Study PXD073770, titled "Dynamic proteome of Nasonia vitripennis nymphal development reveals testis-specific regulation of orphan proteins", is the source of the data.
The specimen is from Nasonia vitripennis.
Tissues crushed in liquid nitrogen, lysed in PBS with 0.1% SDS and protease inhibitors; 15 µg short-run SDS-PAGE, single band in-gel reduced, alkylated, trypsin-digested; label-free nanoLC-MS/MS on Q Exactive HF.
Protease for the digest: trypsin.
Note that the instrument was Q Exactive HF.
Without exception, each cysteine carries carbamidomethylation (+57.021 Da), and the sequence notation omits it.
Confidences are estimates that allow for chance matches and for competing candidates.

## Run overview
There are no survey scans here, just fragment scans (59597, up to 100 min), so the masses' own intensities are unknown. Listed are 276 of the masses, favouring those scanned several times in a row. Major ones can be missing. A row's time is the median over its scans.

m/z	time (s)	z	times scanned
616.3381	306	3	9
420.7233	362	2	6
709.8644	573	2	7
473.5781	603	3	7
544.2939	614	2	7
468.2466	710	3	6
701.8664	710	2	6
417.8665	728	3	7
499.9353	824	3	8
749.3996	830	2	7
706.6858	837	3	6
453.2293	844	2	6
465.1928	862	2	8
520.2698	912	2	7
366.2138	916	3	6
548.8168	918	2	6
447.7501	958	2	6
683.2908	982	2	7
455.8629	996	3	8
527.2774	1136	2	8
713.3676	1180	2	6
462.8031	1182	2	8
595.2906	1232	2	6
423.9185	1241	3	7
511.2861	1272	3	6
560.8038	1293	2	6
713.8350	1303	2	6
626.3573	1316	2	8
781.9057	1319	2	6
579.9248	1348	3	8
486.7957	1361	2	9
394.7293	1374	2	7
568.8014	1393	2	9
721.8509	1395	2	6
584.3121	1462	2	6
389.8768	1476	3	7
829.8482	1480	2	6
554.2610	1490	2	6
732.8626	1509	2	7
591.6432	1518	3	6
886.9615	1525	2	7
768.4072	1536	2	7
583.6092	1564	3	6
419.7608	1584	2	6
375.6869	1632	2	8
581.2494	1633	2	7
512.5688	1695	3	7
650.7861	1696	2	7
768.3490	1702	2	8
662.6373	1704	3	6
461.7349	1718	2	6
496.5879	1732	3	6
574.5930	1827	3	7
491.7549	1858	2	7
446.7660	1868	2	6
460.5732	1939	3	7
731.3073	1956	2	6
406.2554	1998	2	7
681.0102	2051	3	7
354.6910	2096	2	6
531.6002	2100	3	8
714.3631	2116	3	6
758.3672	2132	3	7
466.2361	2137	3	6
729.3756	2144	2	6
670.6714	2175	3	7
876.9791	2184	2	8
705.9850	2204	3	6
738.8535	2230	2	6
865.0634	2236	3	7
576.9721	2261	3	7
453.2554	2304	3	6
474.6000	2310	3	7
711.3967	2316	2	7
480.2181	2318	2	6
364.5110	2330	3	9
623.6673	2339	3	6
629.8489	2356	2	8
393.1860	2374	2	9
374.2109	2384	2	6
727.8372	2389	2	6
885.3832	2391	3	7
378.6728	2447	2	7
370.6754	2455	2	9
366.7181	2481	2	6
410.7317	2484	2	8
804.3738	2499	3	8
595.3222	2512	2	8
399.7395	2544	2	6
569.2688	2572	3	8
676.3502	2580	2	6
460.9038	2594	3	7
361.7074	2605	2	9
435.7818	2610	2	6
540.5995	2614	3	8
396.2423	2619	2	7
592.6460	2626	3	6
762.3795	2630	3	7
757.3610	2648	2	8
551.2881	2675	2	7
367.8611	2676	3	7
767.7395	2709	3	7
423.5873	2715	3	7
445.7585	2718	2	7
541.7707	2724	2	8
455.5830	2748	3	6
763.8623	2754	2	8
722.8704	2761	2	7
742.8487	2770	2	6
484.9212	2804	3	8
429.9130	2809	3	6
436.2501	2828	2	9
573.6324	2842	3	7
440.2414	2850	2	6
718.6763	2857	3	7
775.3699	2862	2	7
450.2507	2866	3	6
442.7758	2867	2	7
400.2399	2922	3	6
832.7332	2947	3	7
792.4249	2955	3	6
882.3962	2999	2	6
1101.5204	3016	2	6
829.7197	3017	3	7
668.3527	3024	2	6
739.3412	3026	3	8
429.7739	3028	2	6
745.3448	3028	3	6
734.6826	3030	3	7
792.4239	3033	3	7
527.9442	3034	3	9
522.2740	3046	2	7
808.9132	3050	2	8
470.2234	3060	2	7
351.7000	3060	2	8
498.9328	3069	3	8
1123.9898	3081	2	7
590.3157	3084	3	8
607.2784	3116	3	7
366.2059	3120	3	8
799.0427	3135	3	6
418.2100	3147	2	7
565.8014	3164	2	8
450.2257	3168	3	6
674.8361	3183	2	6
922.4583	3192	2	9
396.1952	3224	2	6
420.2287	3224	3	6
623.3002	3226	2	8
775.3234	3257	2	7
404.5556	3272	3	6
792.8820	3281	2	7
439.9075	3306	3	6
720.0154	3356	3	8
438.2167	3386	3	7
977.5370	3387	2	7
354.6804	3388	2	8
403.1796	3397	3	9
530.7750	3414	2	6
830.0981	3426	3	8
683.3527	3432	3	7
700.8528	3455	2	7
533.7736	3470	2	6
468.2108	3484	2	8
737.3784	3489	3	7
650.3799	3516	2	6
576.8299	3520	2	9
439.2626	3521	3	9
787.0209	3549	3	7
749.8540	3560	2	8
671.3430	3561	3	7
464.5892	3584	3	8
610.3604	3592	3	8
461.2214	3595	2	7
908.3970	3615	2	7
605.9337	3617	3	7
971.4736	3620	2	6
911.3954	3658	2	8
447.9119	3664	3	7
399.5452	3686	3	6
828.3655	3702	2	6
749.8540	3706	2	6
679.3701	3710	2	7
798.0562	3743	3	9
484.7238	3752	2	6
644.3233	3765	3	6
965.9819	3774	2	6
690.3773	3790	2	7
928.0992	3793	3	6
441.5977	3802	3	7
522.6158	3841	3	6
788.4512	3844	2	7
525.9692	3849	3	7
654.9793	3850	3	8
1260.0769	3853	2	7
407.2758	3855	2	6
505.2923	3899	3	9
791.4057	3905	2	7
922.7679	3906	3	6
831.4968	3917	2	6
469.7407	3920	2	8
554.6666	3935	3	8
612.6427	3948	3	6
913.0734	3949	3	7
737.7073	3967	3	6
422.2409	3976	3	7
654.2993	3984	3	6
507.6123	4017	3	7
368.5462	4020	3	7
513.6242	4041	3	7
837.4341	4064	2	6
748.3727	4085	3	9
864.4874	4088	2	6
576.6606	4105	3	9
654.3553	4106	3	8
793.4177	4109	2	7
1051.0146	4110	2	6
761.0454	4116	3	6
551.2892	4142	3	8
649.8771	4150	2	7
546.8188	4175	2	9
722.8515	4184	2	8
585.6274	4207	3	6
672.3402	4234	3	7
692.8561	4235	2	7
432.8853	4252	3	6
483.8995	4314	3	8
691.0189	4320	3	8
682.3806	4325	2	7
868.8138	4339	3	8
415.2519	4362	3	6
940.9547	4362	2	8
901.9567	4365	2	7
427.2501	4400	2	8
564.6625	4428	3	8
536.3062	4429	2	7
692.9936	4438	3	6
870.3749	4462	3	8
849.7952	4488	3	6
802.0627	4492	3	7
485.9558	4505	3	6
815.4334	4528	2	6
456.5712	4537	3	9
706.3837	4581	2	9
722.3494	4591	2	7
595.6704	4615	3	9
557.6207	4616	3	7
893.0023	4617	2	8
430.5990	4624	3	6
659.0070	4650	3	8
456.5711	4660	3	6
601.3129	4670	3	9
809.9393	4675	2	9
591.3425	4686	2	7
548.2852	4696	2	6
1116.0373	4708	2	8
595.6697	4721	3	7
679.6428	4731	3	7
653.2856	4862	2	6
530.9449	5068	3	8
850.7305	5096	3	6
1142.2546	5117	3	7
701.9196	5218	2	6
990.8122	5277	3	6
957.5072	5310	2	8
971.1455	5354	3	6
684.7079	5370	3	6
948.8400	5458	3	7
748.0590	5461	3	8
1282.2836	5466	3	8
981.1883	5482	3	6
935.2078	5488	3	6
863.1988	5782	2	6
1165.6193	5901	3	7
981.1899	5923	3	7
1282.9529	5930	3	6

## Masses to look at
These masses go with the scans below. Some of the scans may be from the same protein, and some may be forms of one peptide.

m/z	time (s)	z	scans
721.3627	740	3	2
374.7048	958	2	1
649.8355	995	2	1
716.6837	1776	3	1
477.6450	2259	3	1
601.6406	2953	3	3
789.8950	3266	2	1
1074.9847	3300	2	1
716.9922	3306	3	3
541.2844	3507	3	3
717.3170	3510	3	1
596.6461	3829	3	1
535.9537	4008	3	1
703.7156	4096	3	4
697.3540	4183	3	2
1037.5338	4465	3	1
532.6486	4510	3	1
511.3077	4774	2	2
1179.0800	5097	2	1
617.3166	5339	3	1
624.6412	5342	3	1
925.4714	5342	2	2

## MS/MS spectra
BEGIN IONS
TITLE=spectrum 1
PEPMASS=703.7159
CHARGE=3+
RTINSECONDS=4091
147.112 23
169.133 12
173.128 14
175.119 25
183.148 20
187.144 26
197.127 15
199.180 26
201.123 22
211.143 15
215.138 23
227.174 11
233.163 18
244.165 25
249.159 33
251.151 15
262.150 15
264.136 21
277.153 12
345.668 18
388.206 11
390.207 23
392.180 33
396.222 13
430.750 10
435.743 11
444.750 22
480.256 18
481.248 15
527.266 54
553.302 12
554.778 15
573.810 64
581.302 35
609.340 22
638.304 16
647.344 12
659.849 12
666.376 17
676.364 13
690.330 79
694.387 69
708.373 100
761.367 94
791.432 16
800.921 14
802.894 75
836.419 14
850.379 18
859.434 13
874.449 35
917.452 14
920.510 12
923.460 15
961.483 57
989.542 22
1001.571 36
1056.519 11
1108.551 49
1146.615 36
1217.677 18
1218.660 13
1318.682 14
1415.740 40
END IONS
Candidates:
1. LTGTAHLPPIFSLAYHQSR: 99%
Assigned peaks:
int SL-CO 173.13
y1 175.12
int LP-CO 183.15
a2 187.14
b2-H2O 197.13
int SL 201.12
int LP 211.14
b2 215.14
a3 244.17
int HL 251.15
y2 262.15
y4²⁺ 264.14
y5²⁺ 345.67
y3 390.21
b8²⁺ 396.22
b9-H2O²⁺ 435.74
b9²⁺ 444.75
y8²⁺ 481.25
y4 527.27
y9²⁺ 554.78
b6 581.30
b12-H2O²⁺ 609.34
y11²⁺ 659.85
y5 690.33
b7 694.39
y12²⁺ 708.37
y6 761.37
b8 791.43
y7 874.45
y8 961.48
b10 1001.57
y9 1108.55
y11 1318.68
y12 1415.74

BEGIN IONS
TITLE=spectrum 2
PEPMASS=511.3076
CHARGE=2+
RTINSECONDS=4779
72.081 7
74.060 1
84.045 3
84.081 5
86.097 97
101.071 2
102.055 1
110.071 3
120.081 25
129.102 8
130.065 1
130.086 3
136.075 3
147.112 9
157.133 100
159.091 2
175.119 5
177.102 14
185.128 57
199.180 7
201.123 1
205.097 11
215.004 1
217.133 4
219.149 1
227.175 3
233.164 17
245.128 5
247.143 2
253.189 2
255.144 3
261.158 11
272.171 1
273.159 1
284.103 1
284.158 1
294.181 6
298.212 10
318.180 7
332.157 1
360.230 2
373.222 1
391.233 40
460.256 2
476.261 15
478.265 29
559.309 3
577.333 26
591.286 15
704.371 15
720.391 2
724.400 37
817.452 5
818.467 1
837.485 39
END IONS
Candidates:
1. AILFVSPFK: 99%
Assigned peaks:
immonium V 72.08
immonium K-NH3 84.08
immonium L/I 86.10
immonium F 120.08
y1-H2O 129.10
y1-NH3 130.09
y1 147.11
a2 157.13
b2 185.13
int IL-CO 199.18
int PF-CO 217.13
int FV-CO 219.15
int IL 227.18
int LF-CO 233.16
int PF 245.13
int FV 247.14
int LF 261.16
int VSP 284.16
y2 294.18
b3 298.21
int SPF 332.16
int LFV 360.23
y3-H2O 373.22
y3 391.23
y4-H2O 460.26
y4 478.27
y5 577.33
y6 724.40
y7 837.49

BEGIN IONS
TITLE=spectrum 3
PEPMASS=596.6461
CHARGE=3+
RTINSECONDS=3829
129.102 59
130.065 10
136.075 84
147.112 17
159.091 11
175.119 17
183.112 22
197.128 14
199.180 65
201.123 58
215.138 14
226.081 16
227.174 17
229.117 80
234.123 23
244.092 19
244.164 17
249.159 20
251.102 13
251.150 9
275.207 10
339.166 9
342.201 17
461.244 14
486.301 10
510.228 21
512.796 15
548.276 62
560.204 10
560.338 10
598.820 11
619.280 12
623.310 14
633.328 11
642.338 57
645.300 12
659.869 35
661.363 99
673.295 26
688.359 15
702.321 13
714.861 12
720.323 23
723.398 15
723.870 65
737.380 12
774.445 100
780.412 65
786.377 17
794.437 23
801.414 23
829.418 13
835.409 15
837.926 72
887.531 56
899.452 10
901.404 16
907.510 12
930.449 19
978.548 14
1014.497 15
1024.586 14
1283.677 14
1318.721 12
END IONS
Candidates:
1. IDLYSGDHLIISTNAR: 99%
Assigned peaks:
immonium Y 136.08
y1 175.12
int LI-CO 199.18
a2 201.12
int LI 227.17
b2 229.12
int YS 251.10
int HL 251.15
b3 342.20
y4 461.24
y9²⁺ 512.80
y5 548.28
y11²⁺ 598.82
y12-H2O²⁺ 633.33
y12²⁺ 642.34
y6 661.36
y13²⁺ 723.87
y7 774.45
y14²⁺ 780.41
y15-NH3²⁺ 829.42
y15²⁺ 837.93
y8 887.53
b8 901.40
b9 1014.50
y9 1024.59
y12 1283.68

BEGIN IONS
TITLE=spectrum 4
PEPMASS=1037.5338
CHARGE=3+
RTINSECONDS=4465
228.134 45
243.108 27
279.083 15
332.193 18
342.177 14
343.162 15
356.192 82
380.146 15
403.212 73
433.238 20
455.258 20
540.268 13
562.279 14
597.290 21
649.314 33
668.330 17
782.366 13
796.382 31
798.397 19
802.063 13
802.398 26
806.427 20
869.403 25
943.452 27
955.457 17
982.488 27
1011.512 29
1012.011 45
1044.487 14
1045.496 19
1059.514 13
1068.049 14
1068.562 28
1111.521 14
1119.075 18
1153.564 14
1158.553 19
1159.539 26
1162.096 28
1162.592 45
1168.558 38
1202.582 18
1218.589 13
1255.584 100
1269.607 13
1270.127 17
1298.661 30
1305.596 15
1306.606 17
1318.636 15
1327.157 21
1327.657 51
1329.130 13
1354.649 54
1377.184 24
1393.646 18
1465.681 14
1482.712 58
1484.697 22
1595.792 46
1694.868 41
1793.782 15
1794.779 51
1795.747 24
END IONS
Candidates: unknown

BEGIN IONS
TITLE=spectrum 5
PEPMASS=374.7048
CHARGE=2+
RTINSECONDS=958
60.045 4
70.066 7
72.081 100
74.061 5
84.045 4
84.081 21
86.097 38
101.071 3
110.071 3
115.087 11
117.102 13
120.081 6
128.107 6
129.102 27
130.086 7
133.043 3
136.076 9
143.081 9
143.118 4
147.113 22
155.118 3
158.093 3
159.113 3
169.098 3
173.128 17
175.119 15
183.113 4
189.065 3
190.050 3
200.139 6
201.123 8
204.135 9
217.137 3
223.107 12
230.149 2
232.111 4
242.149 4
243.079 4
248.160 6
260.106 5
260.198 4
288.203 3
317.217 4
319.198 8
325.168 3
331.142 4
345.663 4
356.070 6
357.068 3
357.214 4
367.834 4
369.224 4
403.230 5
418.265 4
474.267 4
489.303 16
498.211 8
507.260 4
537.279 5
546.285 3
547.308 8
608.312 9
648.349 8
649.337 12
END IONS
Candidates:
1. VCGIATK: 99%
Assigned peaks:
immonium V 72.08
immonium T 74.06
immonium K-NH3 84.08
immonium L/I 86.10
y1-H2O 129.10
y1-NH3 130.09
immonium C(cam) 133.04
y1 147.11
y2-H2O 230.15
a2 232.11
int GIA 242.15
y2 248.16
b2 260.11
y3 319.20
y6²⁺ 325.17
int CGI 331.14
y5 489.30
y6 649.34

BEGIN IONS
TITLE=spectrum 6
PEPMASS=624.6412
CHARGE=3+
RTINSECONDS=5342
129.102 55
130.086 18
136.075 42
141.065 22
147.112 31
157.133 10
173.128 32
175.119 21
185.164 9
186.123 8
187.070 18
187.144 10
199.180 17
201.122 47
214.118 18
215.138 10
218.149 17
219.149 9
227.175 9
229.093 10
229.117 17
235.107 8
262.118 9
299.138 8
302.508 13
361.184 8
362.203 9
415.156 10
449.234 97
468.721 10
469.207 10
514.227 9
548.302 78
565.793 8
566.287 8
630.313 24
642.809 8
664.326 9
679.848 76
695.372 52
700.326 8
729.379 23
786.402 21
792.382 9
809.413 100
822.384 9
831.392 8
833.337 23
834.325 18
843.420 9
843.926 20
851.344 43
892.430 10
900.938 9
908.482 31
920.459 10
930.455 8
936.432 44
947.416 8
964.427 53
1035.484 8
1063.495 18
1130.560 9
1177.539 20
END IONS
Candidates: not identified

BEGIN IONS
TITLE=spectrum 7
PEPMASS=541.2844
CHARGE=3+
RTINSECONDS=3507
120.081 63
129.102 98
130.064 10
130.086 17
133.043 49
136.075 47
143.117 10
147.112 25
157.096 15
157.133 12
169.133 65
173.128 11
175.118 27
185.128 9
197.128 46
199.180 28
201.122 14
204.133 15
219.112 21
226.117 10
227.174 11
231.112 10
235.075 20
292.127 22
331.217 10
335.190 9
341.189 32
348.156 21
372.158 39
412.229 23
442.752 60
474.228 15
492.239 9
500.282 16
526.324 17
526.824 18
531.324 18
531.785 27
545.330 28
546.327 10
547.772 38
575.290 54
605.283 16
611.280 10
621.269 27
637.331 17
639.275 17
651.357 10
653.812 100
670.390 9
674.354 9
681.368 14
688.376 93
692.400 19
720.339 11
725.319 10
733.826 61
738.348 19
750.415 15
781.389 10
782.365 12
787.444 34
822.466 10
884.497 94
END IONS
Candidates:
1. M[+15.9949]SLYGAVPVLYAHGK: 99%
Assigned peaks:
y1-H2O 129.10
y1-NH3 130.09
immonium Y 136.08
y1 147.11
y2 204.13
b2 235.08
int YGA 292.13
y3 341.19
b3 348.16
y4 412.23
y8²⁺ 442.75
y5 575.29
a6 611.28
b6-H2O 621.27
b6 639.28
int PVLYAH 681.37
y6 688.38
b7-H2O 720.34
b7 738.35
y7 787.44
y8 884.50

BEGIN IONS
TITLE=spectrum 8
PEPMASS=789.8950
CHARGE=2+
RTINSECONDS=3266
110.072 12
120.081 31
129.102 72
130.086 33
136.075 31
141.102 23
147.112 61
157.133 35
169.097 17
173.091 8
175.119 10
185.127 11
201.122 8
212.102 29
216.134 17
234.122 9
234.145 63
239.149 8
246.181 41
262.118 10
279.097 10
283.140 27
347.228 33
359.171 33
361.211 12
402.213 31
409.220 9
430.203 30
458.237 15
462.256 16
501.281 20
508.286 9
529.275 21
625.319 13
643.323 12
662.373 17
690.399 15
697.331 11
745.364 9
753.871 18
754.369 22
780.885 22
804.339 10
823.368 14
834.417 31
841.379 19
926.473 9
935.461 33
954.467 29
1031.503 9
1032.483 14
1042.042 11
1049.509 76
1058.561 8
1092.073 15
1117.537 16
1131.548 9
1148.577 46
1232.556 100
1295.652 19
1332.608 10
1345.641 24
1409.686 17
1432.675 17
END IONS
Candidates:
1. VRDYYGSLYDLSK: 99%
Assigned peaks:
y1-H2O 129.10
y1-NH3 130.09
immonium Y 136.08
y1 147.11
y2-H2O 216.13
y2 234.15
b2-NH3 239.15
y3 347.23
y4 462.26
y5 625.32
b5 697.33
p-H2O²⁺ 780.89
b7-H2O 823.37
b7 841.38
a8 926.47
b8 954.47
b9 1117.54
b10 1232.56
b11 1345.64
b12 1432.68
Likely co-fragmented peptide: APNFVNTGDSTLDVK, 2+, precursor 789.40. Ions: b2 169.10, y2 246.18, b3 283.14, y3 361.21, b5 529.28, b6 643.32, y6 662.37, y8 834.42, y9 935.46, y10 1049.51, y11 1148.58, y12 1295.65, b13 1332.61, y13 1409.69

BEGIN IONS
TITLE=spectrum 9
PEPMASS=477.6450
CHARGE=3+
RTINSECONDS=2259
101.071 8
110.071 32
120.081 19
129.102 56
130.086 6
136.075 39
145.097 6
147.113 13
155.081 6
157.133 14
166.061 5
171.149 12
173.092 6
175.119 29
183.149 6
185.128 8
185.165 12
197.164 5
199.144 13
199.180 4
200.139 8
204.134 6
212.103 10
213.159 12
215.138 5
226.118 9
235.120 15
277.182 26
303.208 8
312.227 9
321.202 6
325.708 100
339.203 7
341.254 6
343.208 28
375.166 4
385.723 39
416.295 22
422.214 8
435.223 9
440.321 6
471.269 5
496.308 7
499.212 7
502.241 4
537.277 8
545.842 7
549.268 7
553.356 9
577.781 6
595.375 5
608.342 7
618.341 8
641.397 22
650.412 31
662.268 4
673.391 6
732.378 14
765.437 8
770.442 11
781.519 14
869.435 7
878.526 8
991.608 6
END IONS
Candidates:
1. KLVVIIDPHIKR: 99%
Assigned peaks:
immonium H 110.07
y1 175.12
y3-NH3²⁺ 200.14
y4²⁺ 277.18
y2 303.21
int LVV 312.23
y5²⁺ 325.71
b3 341.25
y3 416.30
b4 440.32
y8²⁺ 496.31
y9²⁺ 545.84
y4 553.36
y10²⁺ 595.38
y5 650.41
y6 765.44
b7 781.52
y7 878.53
y8 991.61

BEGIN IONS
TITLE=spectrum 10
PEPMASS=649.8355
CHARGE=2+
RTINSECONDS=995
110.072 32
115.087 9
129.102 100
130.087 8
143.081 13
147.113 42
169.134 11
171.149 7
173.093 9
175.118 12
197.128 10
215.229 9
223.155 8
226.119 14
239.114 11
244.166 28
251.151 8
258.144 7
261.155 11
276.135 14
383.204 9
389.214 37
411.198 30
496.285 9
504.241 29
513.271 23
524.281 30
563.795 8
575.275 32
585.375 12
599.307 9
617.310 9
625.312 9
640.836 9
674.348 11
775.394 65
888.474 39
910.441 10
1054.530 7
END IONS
Candidates:
1. TATHITVAN[+0.9840]GANK: 98%
Assigned peaks:
immonium H 110.07
y1-H2O 129.10
y1-NH3 130.09
y1 147.11
b2 173.09
int HI-CO 223.16
int TH 239.11
int HI 251.15
y2 261.16
a4 383.20
y4 389.21
b4 411.20
a5 496.29
y5 504.24
y10²⁺ 513.27
b5 524.28
y11²⁺ 563.80
y6 575.28
y12²⁺ 599.31
p-H2O²⁺ 640.84
y7 674.35
y8 775.39
y9 888.47

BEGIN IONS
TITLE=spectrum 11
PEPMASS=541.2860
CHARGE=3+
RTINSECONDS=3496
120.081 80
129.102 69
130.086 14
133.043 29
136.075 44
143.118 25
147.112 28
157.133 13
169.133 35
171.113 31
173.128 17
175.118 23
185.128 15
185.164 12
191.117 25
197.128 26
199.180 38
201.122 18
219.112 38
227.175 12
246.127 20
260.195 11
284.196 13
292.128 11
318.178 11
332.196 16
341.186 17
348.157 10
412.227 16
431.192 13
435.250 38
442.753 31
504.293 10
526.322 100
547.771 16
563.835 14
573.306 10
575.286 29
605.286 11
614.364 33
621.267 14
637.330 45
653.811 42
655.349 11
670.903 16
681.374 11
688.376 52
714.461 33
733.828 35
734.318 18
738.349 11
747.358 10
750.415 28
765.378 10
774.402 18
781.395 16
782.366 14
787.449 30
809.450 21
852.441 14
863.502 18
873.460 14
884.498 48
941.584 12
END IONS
Same precursor as scan 7 and at about the same time. Recurring here: that scan's y1, y3, y4, y5, y6, y7, y8 and y8²⁺.
Candidates:
1. M[+15.9949]SLYGAVPVLYAHGK: 99%
Assigned peaks:
y1-H2O 129.10
y1-NH3 130.09
immonium Y 136.08
y1 147.11
int YGA 292.13
y3 341.19
b3 348.16
y4 412.23
y8²⁺ 442.75
y5 575.29
b6-H2O 621.27
int PVLYAH 681.37
y6 688.38
b7 738.35
y7 787.45
y8 884.50
Likely co-fragmented peptide: FALIYAGAQK, 2+, precursor 541.31. Ions: b2 219.11, b3 332.20, y6 637.33, y7 750.42, y8 863.50

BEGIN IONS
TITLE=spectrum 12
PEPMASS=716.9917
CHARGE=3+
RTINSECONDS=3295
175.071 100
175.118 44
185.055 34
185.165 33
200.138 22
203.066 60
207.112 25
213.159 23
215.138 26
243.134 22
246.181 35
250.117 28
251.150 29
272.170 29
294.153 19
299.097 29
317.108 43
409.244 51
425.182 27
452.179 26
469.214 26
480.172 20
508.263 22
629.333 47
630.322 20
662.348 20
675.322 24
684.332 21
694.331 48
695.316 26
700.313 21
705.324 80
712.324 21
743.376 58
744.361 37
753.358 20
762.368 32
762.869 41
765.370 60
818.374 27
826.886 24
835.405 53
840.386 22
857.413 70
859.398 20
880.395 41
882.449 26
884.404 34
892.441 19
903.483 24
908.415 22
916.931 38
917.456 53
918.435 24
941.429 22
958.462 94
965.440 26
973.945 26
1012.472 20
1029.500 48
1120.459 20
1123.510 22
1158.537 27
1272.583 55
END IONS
Candidates:
1. DSNYFLHNEATNNGYYVK: 99%
Assigned peaks:
a2 175.07
b2-H2O 185.06
b2 203.07
y2 246.18
int LH 251.15
b3-H2O 299.10
b3 317.11
y3 409.24
int NYF 425.18
a4 452.18
b4 480.17
y5 629.33
y12²⁺ 705.32
y6 743.38
y13-NH3²⁺ 753.36
y14-NH3²⁺ 826.89
y14²⁺ 835.41
y7-NH3 840.39
y7 857.41
y15-NH3²⁺ 908.42
y15²⁺ 916.93
y8-NH3 941.43
y8 958.46
y16-NH3²⁺ 965.44
y16²⁺ 973.95
y9-NH3 1012.47
y9 1029.50
b9 1120.46
y10 1158.54
y11 1272.58

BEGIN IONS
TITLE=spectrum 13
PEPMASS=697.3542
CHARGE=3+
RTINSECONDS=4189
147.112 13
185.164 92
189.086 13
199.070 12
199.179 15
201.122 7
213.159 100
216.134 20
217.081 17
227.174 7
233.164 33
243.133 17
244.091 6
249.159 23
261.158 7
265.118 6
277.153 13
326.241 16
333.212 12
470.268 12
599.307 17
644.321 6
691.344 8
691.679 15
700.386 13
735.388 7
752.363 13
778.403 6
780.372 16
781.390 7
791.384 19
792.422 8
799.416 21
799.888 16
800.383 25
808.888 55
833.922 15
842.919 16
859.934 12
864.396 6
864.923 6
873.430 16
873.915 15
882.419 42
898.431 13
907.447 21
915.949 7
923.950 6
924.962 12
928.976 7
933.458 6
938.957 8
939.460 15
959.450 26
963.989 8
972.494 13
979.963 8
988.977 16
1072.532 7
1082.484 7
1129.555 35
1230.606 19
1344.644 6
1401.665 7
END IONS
Candidates:
1. IVIFGGTGNTGLCSLEHSVK isolated at M+1: 90%
Assigned peaks:
y1 147.11
a2 185.16
int SL 201.12
b2 213.16
int IF-CO 233.16
int LE 243.13
int IF 261.16
b3 326.24
y3 333.21
y4 470.27
y5 599.31
p-NH3³⁺ 691.34
p-NH3³⁺ iso1 691.68
y15²⁺ 780.37
y7 799.42
y16-H2O²⁺ 799.89
y16-H2O²⁺ iso1 800.38
y16²⁺ 808.89
y17-NH3²⁺ 873.92
y17²⁺ 882.42
y18²⁺ 938.96
y18²⁺ iso1 939.46
y8 959.45
y19-NH3²⁺ 979.96
y9 1072.53
y10 1129.56
y11 1230.61
y12 1344.64
y13 1401.67

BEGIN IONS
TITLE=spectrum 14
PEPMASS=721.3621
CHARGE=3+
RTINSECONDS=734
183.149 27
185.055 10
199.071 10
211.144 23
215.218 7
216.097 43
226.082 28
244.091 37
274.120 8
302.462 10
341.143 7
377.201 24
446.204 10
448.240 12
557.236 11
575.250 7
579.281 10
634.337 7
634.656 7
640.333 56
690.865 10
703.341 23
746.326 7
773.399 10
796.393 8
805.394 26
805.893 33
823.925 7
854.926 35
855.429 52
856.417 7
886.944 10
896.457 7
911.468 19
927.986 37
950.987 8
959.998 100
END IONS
Candidates: none found

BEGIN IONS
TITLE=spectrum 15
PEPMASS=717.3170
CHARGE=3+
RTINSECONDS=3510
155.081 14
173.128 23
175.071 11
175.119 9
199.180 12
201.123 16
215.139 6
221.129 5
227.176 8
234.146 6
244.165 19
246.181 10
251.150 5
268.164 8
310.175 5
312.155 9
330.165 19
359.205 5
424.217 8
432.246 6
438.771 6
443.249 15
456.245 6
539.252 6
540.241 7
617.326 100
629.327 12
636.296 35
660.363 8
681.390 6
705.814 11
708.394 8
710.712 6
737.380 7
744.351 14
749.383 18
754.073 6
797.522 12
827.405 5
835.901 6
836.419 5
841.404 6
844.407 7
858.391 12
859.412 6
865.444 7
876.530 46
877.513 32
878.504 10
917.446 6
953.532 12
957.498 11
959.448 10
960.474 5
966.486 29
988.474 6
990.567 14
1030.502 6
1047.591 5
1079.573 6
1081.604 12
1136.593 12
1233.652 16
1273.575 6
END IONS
Relative to scan 12, this peptide measures about 0.98 Da heavier. The peaks in common include that scan's y2 and y5. Shifted by that mass, divided by the ion's charge: that scan's y6 to 744.35, y7 to 858.39, y8 to 959.45, y11 to 1273.58, y12²⁺ to 705.81.
Candidates:
1. DSNYFLHNEATNN[+0.9840]GYYVK: 90%
Assigned peaks:
a2 175.07
y2 246.18
y5 629.33
y12²⁺ 705.81
y6 744.35
y14²⁺ 835.90
y7 858.39
y8 959.45
y9 1030.50
y11 1273.58

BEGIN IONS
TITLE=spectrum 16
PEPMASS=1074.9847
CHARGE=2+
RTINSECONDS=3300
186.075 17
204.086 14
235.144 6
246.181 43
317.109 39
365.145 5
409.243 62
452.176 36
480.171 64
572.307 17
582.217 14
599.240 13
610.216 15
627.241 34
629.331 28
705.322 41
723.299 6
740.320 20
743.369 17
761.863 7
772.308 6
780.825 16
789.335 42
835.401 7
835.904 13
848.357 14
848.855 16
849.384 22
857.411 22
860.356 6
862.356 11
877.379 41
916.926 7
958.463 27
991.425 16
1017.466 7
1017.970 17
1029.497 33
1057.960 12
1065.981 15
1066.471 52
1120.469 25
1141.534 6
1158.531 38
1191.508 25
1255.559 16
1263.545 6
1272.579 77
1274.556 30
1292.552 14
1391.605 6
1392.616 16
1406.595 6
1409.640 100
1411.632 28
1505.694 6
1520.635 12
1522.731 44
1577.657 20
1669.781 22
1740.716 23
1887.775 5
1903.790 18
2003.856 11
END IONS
Same neutral mass as scan 12, at another charge and at about the same time. The peaks in common include scan 12's y7, y8, y9, y10, y11, y12²⁺, y14²⁺ and y15²⁺.
Candidates:
1. DSNYFLHNEATNNGYYVK: 99%
Assigned peaks:
y2 246.18
b3 317.11
int SNY 365.15
y3 409.24
a4 452.18
b4 480.17
y4 572.31
b5-NH3 610.22
b5 627.24
y5 629.33
y12²⁺ 705.32
b6-NH3 723.30
b6 740.32
y6 743.37
y13²⁺ 761.86
b14-NH3²⁺ 780.83
b14²⁺ 789.34
y14²⁺ 835.40
y14²⁺ iso1 835.90
a7 849.38
y7 857.41
b7-NH3 860.36
b15-NH3²⁺ 862.36
b7 877.38
y15²⁺ 916.93
y8 958.46
b8 991.43
y17²⁺ 1017.47
y9 1029.50
p-H2O²⁺ 1065.98
p-NH3²⁺ 1066.47
b9 1120.47
y10 1158.53
b10 1191.51
y11-NH3 1255.56
y11 1272.58
b11-H2O 1274.56
b11 1292.55
y12-NH3 1392.62
b12 1406.60
y12 1409.64
y13-NH3 1505.69
b13 1520.64
y13 1522.73
b14 1577.66
y14 1669.78
b15 1740.72
b16 1903.79

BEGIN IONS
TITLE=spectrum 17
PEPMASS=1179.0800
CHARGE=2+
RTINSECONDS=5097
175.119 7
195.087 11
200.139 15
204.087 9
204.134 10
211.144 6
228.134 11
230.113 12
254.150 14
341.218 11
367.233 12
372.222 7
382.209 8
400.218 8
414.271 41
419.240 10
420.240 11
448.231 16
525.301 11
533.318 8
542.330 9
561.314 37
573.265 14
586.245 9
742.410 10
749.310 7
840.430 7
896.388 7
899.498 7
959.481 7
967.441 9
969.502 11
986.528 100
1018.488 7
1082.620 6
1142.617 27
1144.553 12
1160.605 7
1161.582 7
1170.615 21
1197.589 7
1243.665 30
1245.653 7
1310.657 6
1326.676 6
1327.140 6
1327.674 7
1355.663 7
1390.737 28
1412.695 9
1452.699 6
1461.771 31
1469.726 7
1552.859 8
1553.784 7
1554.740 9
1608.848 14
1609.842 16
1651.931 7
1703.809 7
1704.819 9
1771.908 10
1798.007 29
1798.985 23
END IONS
Candidates:
1. NIDGGEYFAFTGVPFAEQPIGK: 99%
Assigned peaks:
a2 200.14
y2 204.13
int PI 211.14
b2 228.13
int GVP 254.15
y4 414.27
y5-NH3 525.30
y5 542.33
int PFAEQ 573.27
b6 586.25
y7 742.41
b7 749.31
b8 896.39
y9-NH3 969.50
y9 986.53
y11 1142.62
y12 1243.67
y13 1390.74
y14 1461.77
y15 1608.85
y15 iso1 1609.84
y16 1771.91

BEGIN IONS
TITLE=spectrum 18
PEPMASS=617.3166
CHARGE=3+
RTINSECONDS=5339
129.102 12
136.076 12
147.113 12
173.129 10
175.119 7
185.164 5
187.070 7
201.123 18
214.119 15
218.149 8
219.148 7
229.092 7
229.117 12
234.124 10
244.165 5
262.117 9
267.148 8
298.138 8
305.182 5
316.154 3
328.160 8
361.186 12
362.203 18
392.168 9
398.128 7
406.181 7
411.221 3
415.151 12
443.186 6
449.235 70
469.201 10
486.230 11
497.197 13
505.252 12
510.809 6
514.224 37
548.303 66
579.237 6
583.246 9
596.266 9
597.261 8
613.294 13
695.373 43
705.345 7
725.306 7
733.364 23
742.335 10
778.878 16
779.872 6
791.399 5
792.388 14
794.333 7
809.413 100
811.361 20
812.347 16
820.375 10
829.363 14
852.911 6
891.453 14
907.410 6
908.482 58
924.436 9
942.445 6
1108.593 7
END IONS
Candidates:
1. ADNNVVESIVNFVSGSAK: 99%
Assigned peaks:
y1-H2O 129.10
y1 147.11
b2 187.07
y2-NH3 201.12
int NV 214.12
y2 218.15
int NN 229.09
int VE 229.12
int NF-CO 234.12
int NF 262.12
y3 305.18
int NNV 328.16
int VNF 361.19
y4 362.20
b4-NH3 398.13
b4 415.15
int DNNV 443.19
y5 449.24
a5 486.23
b5-NH3 497.20
b5 514.22
y6 548.30
b6-NH3 596.27
b6 613.29
y7 695.37
b7-NH3 725.31
b7 742.34
y8-H2O 791.40
y8-NH3 792.39
y8 809.41
b8-H2O 811.36
b8-NH3 812.35
b8 829.36
y9-NH3 891.45
y9 908.48
b9-H2O 924.44
b9 942.45
y11 1108.59

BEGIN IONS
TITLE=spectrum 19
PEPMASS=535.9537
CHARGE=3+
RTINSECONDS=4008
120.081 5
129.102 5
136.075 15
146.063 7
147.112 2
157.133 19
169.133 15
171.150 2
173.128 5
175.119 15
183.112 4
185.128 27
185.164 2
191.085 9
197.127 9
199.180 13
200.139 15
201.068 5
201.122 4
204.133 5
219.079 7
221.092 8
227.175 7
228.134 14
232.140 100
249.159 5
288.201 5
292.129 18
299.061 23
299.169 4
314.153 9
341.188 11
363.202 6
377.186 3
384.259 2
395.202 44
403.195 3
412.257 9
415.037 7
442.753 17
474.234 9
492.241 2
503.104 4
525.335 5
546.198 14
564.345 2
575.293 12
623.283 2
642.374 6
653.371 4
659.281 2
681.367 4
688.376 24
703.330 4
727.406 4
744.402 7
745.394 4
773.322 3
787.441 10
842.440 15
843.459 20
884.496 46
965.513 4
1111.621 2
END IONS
Compared with scan 7, the neutral mass is about 15.99 Da lighter. Recurring here: that scan's y1, y2, y5, y6, y7, y8 and y8²⁺. Moved by the same mass: scan 7's b2 to 219.08, b6 to 623.28.
Candidates:
1. MSLYGAVPVLYAHGK: 99%
Assigned peaks:
y1-H2O 129.10
immonium Y 136.08
y1 147.11
a2 191.09
b2-H2O 201.07
y2 204.13
b2 219.08
int GAV 228.13
int YGA 292.13
b3-H2O 314.15
y4-NH3 395.20
y8²⁺ 442.75
y5 575.29
b6 623.28
int PVLYAH 681.37
y6 688.38
y7 787.44
y8 884.50
y11 1111.62

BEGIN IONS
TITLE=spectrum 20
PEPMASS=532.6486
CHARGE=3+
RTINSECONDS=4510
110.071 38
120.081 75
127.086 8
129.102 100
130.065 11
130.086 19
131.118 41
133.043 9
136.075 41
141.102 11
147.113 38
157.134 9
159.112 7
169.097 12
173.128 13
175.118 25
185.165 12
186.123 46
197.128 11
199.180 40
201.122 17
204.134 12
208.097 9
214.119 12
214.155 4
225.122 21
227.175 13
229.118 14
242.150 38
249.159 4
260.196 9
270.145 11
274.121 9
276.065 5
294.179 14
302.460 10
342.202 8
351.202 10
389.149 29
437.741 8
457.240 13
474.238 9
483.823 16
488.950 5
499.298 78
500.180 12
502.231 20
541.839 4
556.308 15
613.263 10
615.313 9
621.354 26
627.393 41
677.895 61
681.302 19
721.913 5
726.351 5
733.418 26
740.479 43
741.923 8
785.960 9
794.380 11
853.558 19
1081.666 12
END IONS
Candidates:
1. LQLCDLLIKPVQR: 99%
Assigned peaks:
immonium C(cam) 133.04
y1 175.12
a2 214.16
b2-NH3 225.12
b2 242.15
int DLL 342.20
int LCD 389.15
y8²⁺ 483.82
y4 499.30
int LCDL 502.23
b5-NH3 613.26
y10²⁺ 621.35
y5 627.39
y11²⁺ 677.90
b6-NH3 726.35
y12-NH3²⁺ 733.42
y6 740.48
y12²⁺ 741.92
y7 853.56
y9 1081.67

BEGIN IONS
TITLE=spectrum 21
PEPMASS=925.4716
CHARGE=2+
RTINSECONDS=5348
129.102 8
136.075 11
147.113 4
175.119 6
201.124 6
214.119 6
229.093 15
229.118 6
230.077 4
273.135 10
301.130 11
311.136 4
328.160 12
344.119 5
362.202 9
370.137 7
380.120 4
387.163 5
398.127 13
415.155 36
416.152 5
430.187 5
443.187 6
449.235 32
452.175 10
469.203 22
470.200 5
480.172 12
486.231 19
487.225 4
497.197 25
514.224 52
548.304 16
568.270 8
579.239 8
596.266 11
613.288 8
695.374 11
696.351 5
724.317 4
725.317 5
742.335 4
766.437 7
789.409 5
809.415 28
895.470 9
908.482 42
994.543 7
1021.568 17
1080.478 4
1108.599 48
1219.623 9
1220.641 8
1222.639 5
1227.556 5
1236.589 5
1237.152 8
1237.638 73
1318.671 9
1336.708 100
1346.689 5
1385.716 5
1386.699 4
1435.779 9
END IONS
The same neutral mass as scan 18, in a different charge state and at about the same time. Recurring here: scan 18's y1, y4, y5, y6, y7, y8, y9 and y11.
Candidates:
1. ADNNVVESIVNFVSGSAK: 99%
Assigned peaks:
y1-H2O 129.10
y1 147.11
y2-NH3 201.12
int NV 214.12
int NN 229.09
int VE 229.12
int DN 230.08
int NNV 328.16
int DNN 344.12
y4 362.20
a4 387.16
b4-NH3 398.13
b4 415.16
int DNNV 443.19
y5 449.24
a5 486.23
b5-NH3 497.20
b5 514.22
y6 548.30
b6-NH3 596.27
b6 613.29
y7 695.37
b7-H2O 724.32
b7-NH3 725.32
b7 742.34
y8 809.42
y9 908.48
y10 1021.57
y11 1108.60
y12-H2O 1219.62
y12 1237.64
y13 1336.71
y14 1435.78
Likely co-fragmented peptide: HYFFELDQFYYDIVEGHNAIVR, 3+, precursor 925.77. Ions: y1 175.12, b2 301.13, y8 895.47, y9 994.54, b8 1080.48, y12 1385.72

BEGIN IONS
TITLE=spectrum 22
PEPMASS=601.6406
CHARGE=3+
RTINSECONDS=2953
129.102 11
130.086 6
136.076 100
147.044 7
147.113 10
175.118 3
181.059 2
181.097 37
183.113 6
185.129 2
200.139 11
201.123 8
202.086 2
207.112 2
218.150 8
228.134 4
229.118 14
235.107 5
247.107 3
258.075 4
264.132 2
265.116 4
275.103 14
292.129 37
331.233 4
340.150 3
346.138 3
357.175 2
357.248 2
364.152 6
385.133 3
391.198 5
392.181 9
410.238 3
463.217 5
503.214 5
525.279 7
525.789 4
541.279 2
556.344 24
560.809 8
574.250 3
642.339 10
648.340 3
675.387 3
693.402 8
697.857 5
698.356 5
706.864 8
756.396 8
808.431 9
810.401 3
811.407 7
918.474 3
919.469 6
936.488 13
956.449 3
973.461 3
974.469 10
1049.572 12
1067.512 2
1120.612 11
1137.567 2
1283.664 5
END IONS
Candidates:
1. YQVEYALQDHPQLAK: 99%
Assigned peaks:
y1-H2O 129.10
y1-NH3 130.09
immonium Y 136.08
y1 147.11
int AL 185.13
y2-H2O 200.14
y2-NH3 201.12
int YA-CO 207.11
y2 218.15
int QV 228.13
int VE 229.12
int YA 235.11
a2 264.13
b2-NH3 275.10
b2 292.13
y3 331.23
int EYA-H2O 346.14
int QVE 357.18
int EYA 364.15
b3 391.20
int VEY 392.18
int PQLA 410.24
int VEYA 463.22
b4-NH3 503.21
y5 556.34
y10²⁺ 560.81
y11²⁺ 642.34
y6 693.40
y12-H2O²⁺ 697.86
y12-H2O²⁺ iso1 698.36
y12²⁺ 706.86
y13²⁺ 756.40
y7 808.43
y8-H2O 918.47
y8-NH3 919.47
y8 936.49
y9 1049.57
y10 1120.61
y11 1283.66

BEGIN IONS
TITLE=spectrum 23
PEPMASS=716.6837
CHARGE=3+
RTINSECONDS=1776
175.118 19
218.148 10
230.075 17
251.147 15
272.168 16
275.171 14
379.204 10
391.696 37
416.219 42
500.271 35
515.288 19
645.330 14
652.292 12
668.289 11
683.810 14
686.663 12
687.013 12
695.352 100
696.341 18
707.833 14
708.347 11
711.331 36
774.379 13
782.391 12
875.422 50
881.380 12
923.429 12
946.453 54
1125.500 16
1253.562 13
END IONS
Candidates: not identified

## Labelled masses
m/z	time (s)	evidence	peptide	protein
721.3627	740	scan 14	unassigned	-
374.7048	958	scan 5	VCGIATK	NAD(P)-binding domain-containing protein (A0A7M7G0W5)
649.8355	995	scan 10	TATHITVAN[+0.9840]GANK	Glucosidase II subunit alpha (A0A7M6URH4)
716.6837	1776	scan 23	unassigned	-
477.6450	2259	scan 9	KLVVIIDPHIKR	Glucosidase II subunit alpha (A0A7M6URH4)
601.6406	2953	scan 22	YQVEYALQDHPQLAK	Glucosidase II subunit alpha (A0A7M6URH4)
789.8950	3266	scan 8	VRDYYGSLYDLSK	Glucosidase II subunit alpha (A0A7M6URH4)
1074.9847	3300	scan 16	DSNYFLHNEATNNGYYVK	Glucosidase II subunit alpha (A0A7M6URH4)
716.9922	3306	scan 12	DSNYFLHNEATNNGYYVK	Glucosidase II subunit alpha (A0A7M6URH4)
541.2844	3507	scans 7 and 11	M[+15.9949]SLYGAVPVLYAHGK	Glucosidase II subunit alpha (A0A7M6URH4)
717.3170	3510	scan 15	DSNYFLHNEATNN[+0.9840]GYYVK	Glucosidase II subunit alpha (A0A7M6URH4)
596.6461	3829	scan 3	IDLYSGDHLIISTNAR	Glucosidase II subunit alpha (A0A7M6URH4)
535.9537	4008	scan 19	MSLYGAVPVLYAHGK	Glucosidase II subunit alpha (A0A7M6URH4)
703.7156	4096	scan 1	LTGTAHLPPIFSLAYHQSR	Glucosidase II subunit alpha (A0A7M6URH4)
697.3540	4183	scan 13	IVIFGGTGNTGLCSLEHSVK isolated at M+1	NAD(P)-binding domain-containing protein (A0A7M7G0W5)
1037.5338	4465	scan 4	unassigned	-
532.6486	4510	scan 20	LQLCDLLIKPVQR	Triple functional domain protein (A0A7M7QA59)
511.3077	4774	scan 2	AILFVSPFK	Glucosidase II subunit alpha (A0A7M6URH4)
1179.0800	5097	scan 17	NIDGGEYFAFTGVPFAEQPIGK	Carboxylic ester hydrolase (A0A7M7Q1B4)
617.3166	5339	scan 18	ADNNVVESIVNFVSGSAK	Glucosidase II subunit alpha (A0A7M6URH4)
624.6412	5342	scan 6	unassigned	-
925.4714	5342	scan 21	ADNNVVESIVNFVSGSAK	Glucosidase II subunit alpha (A0A7M6URH4)

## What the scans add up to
- Scans 1, 2, 3, 7, 8, 9, 10, 11, 12, 15, 16, 18, 19, 21 and 22: 10 peptides of Glucosidase II subunit alpha (A0A7M6URH4). These scans cover residues 101-115, 122-159, 276-290, 312-329, 364-382, 444-473 and 499-511 of its 928 residues.
- Scans 5 and 13: 2 peptides of NAD(P)-binding domain-containing protein (100113525, A0A7M7G0W5). These scans cover residues 4-23 and 194-200 of its 202 residues.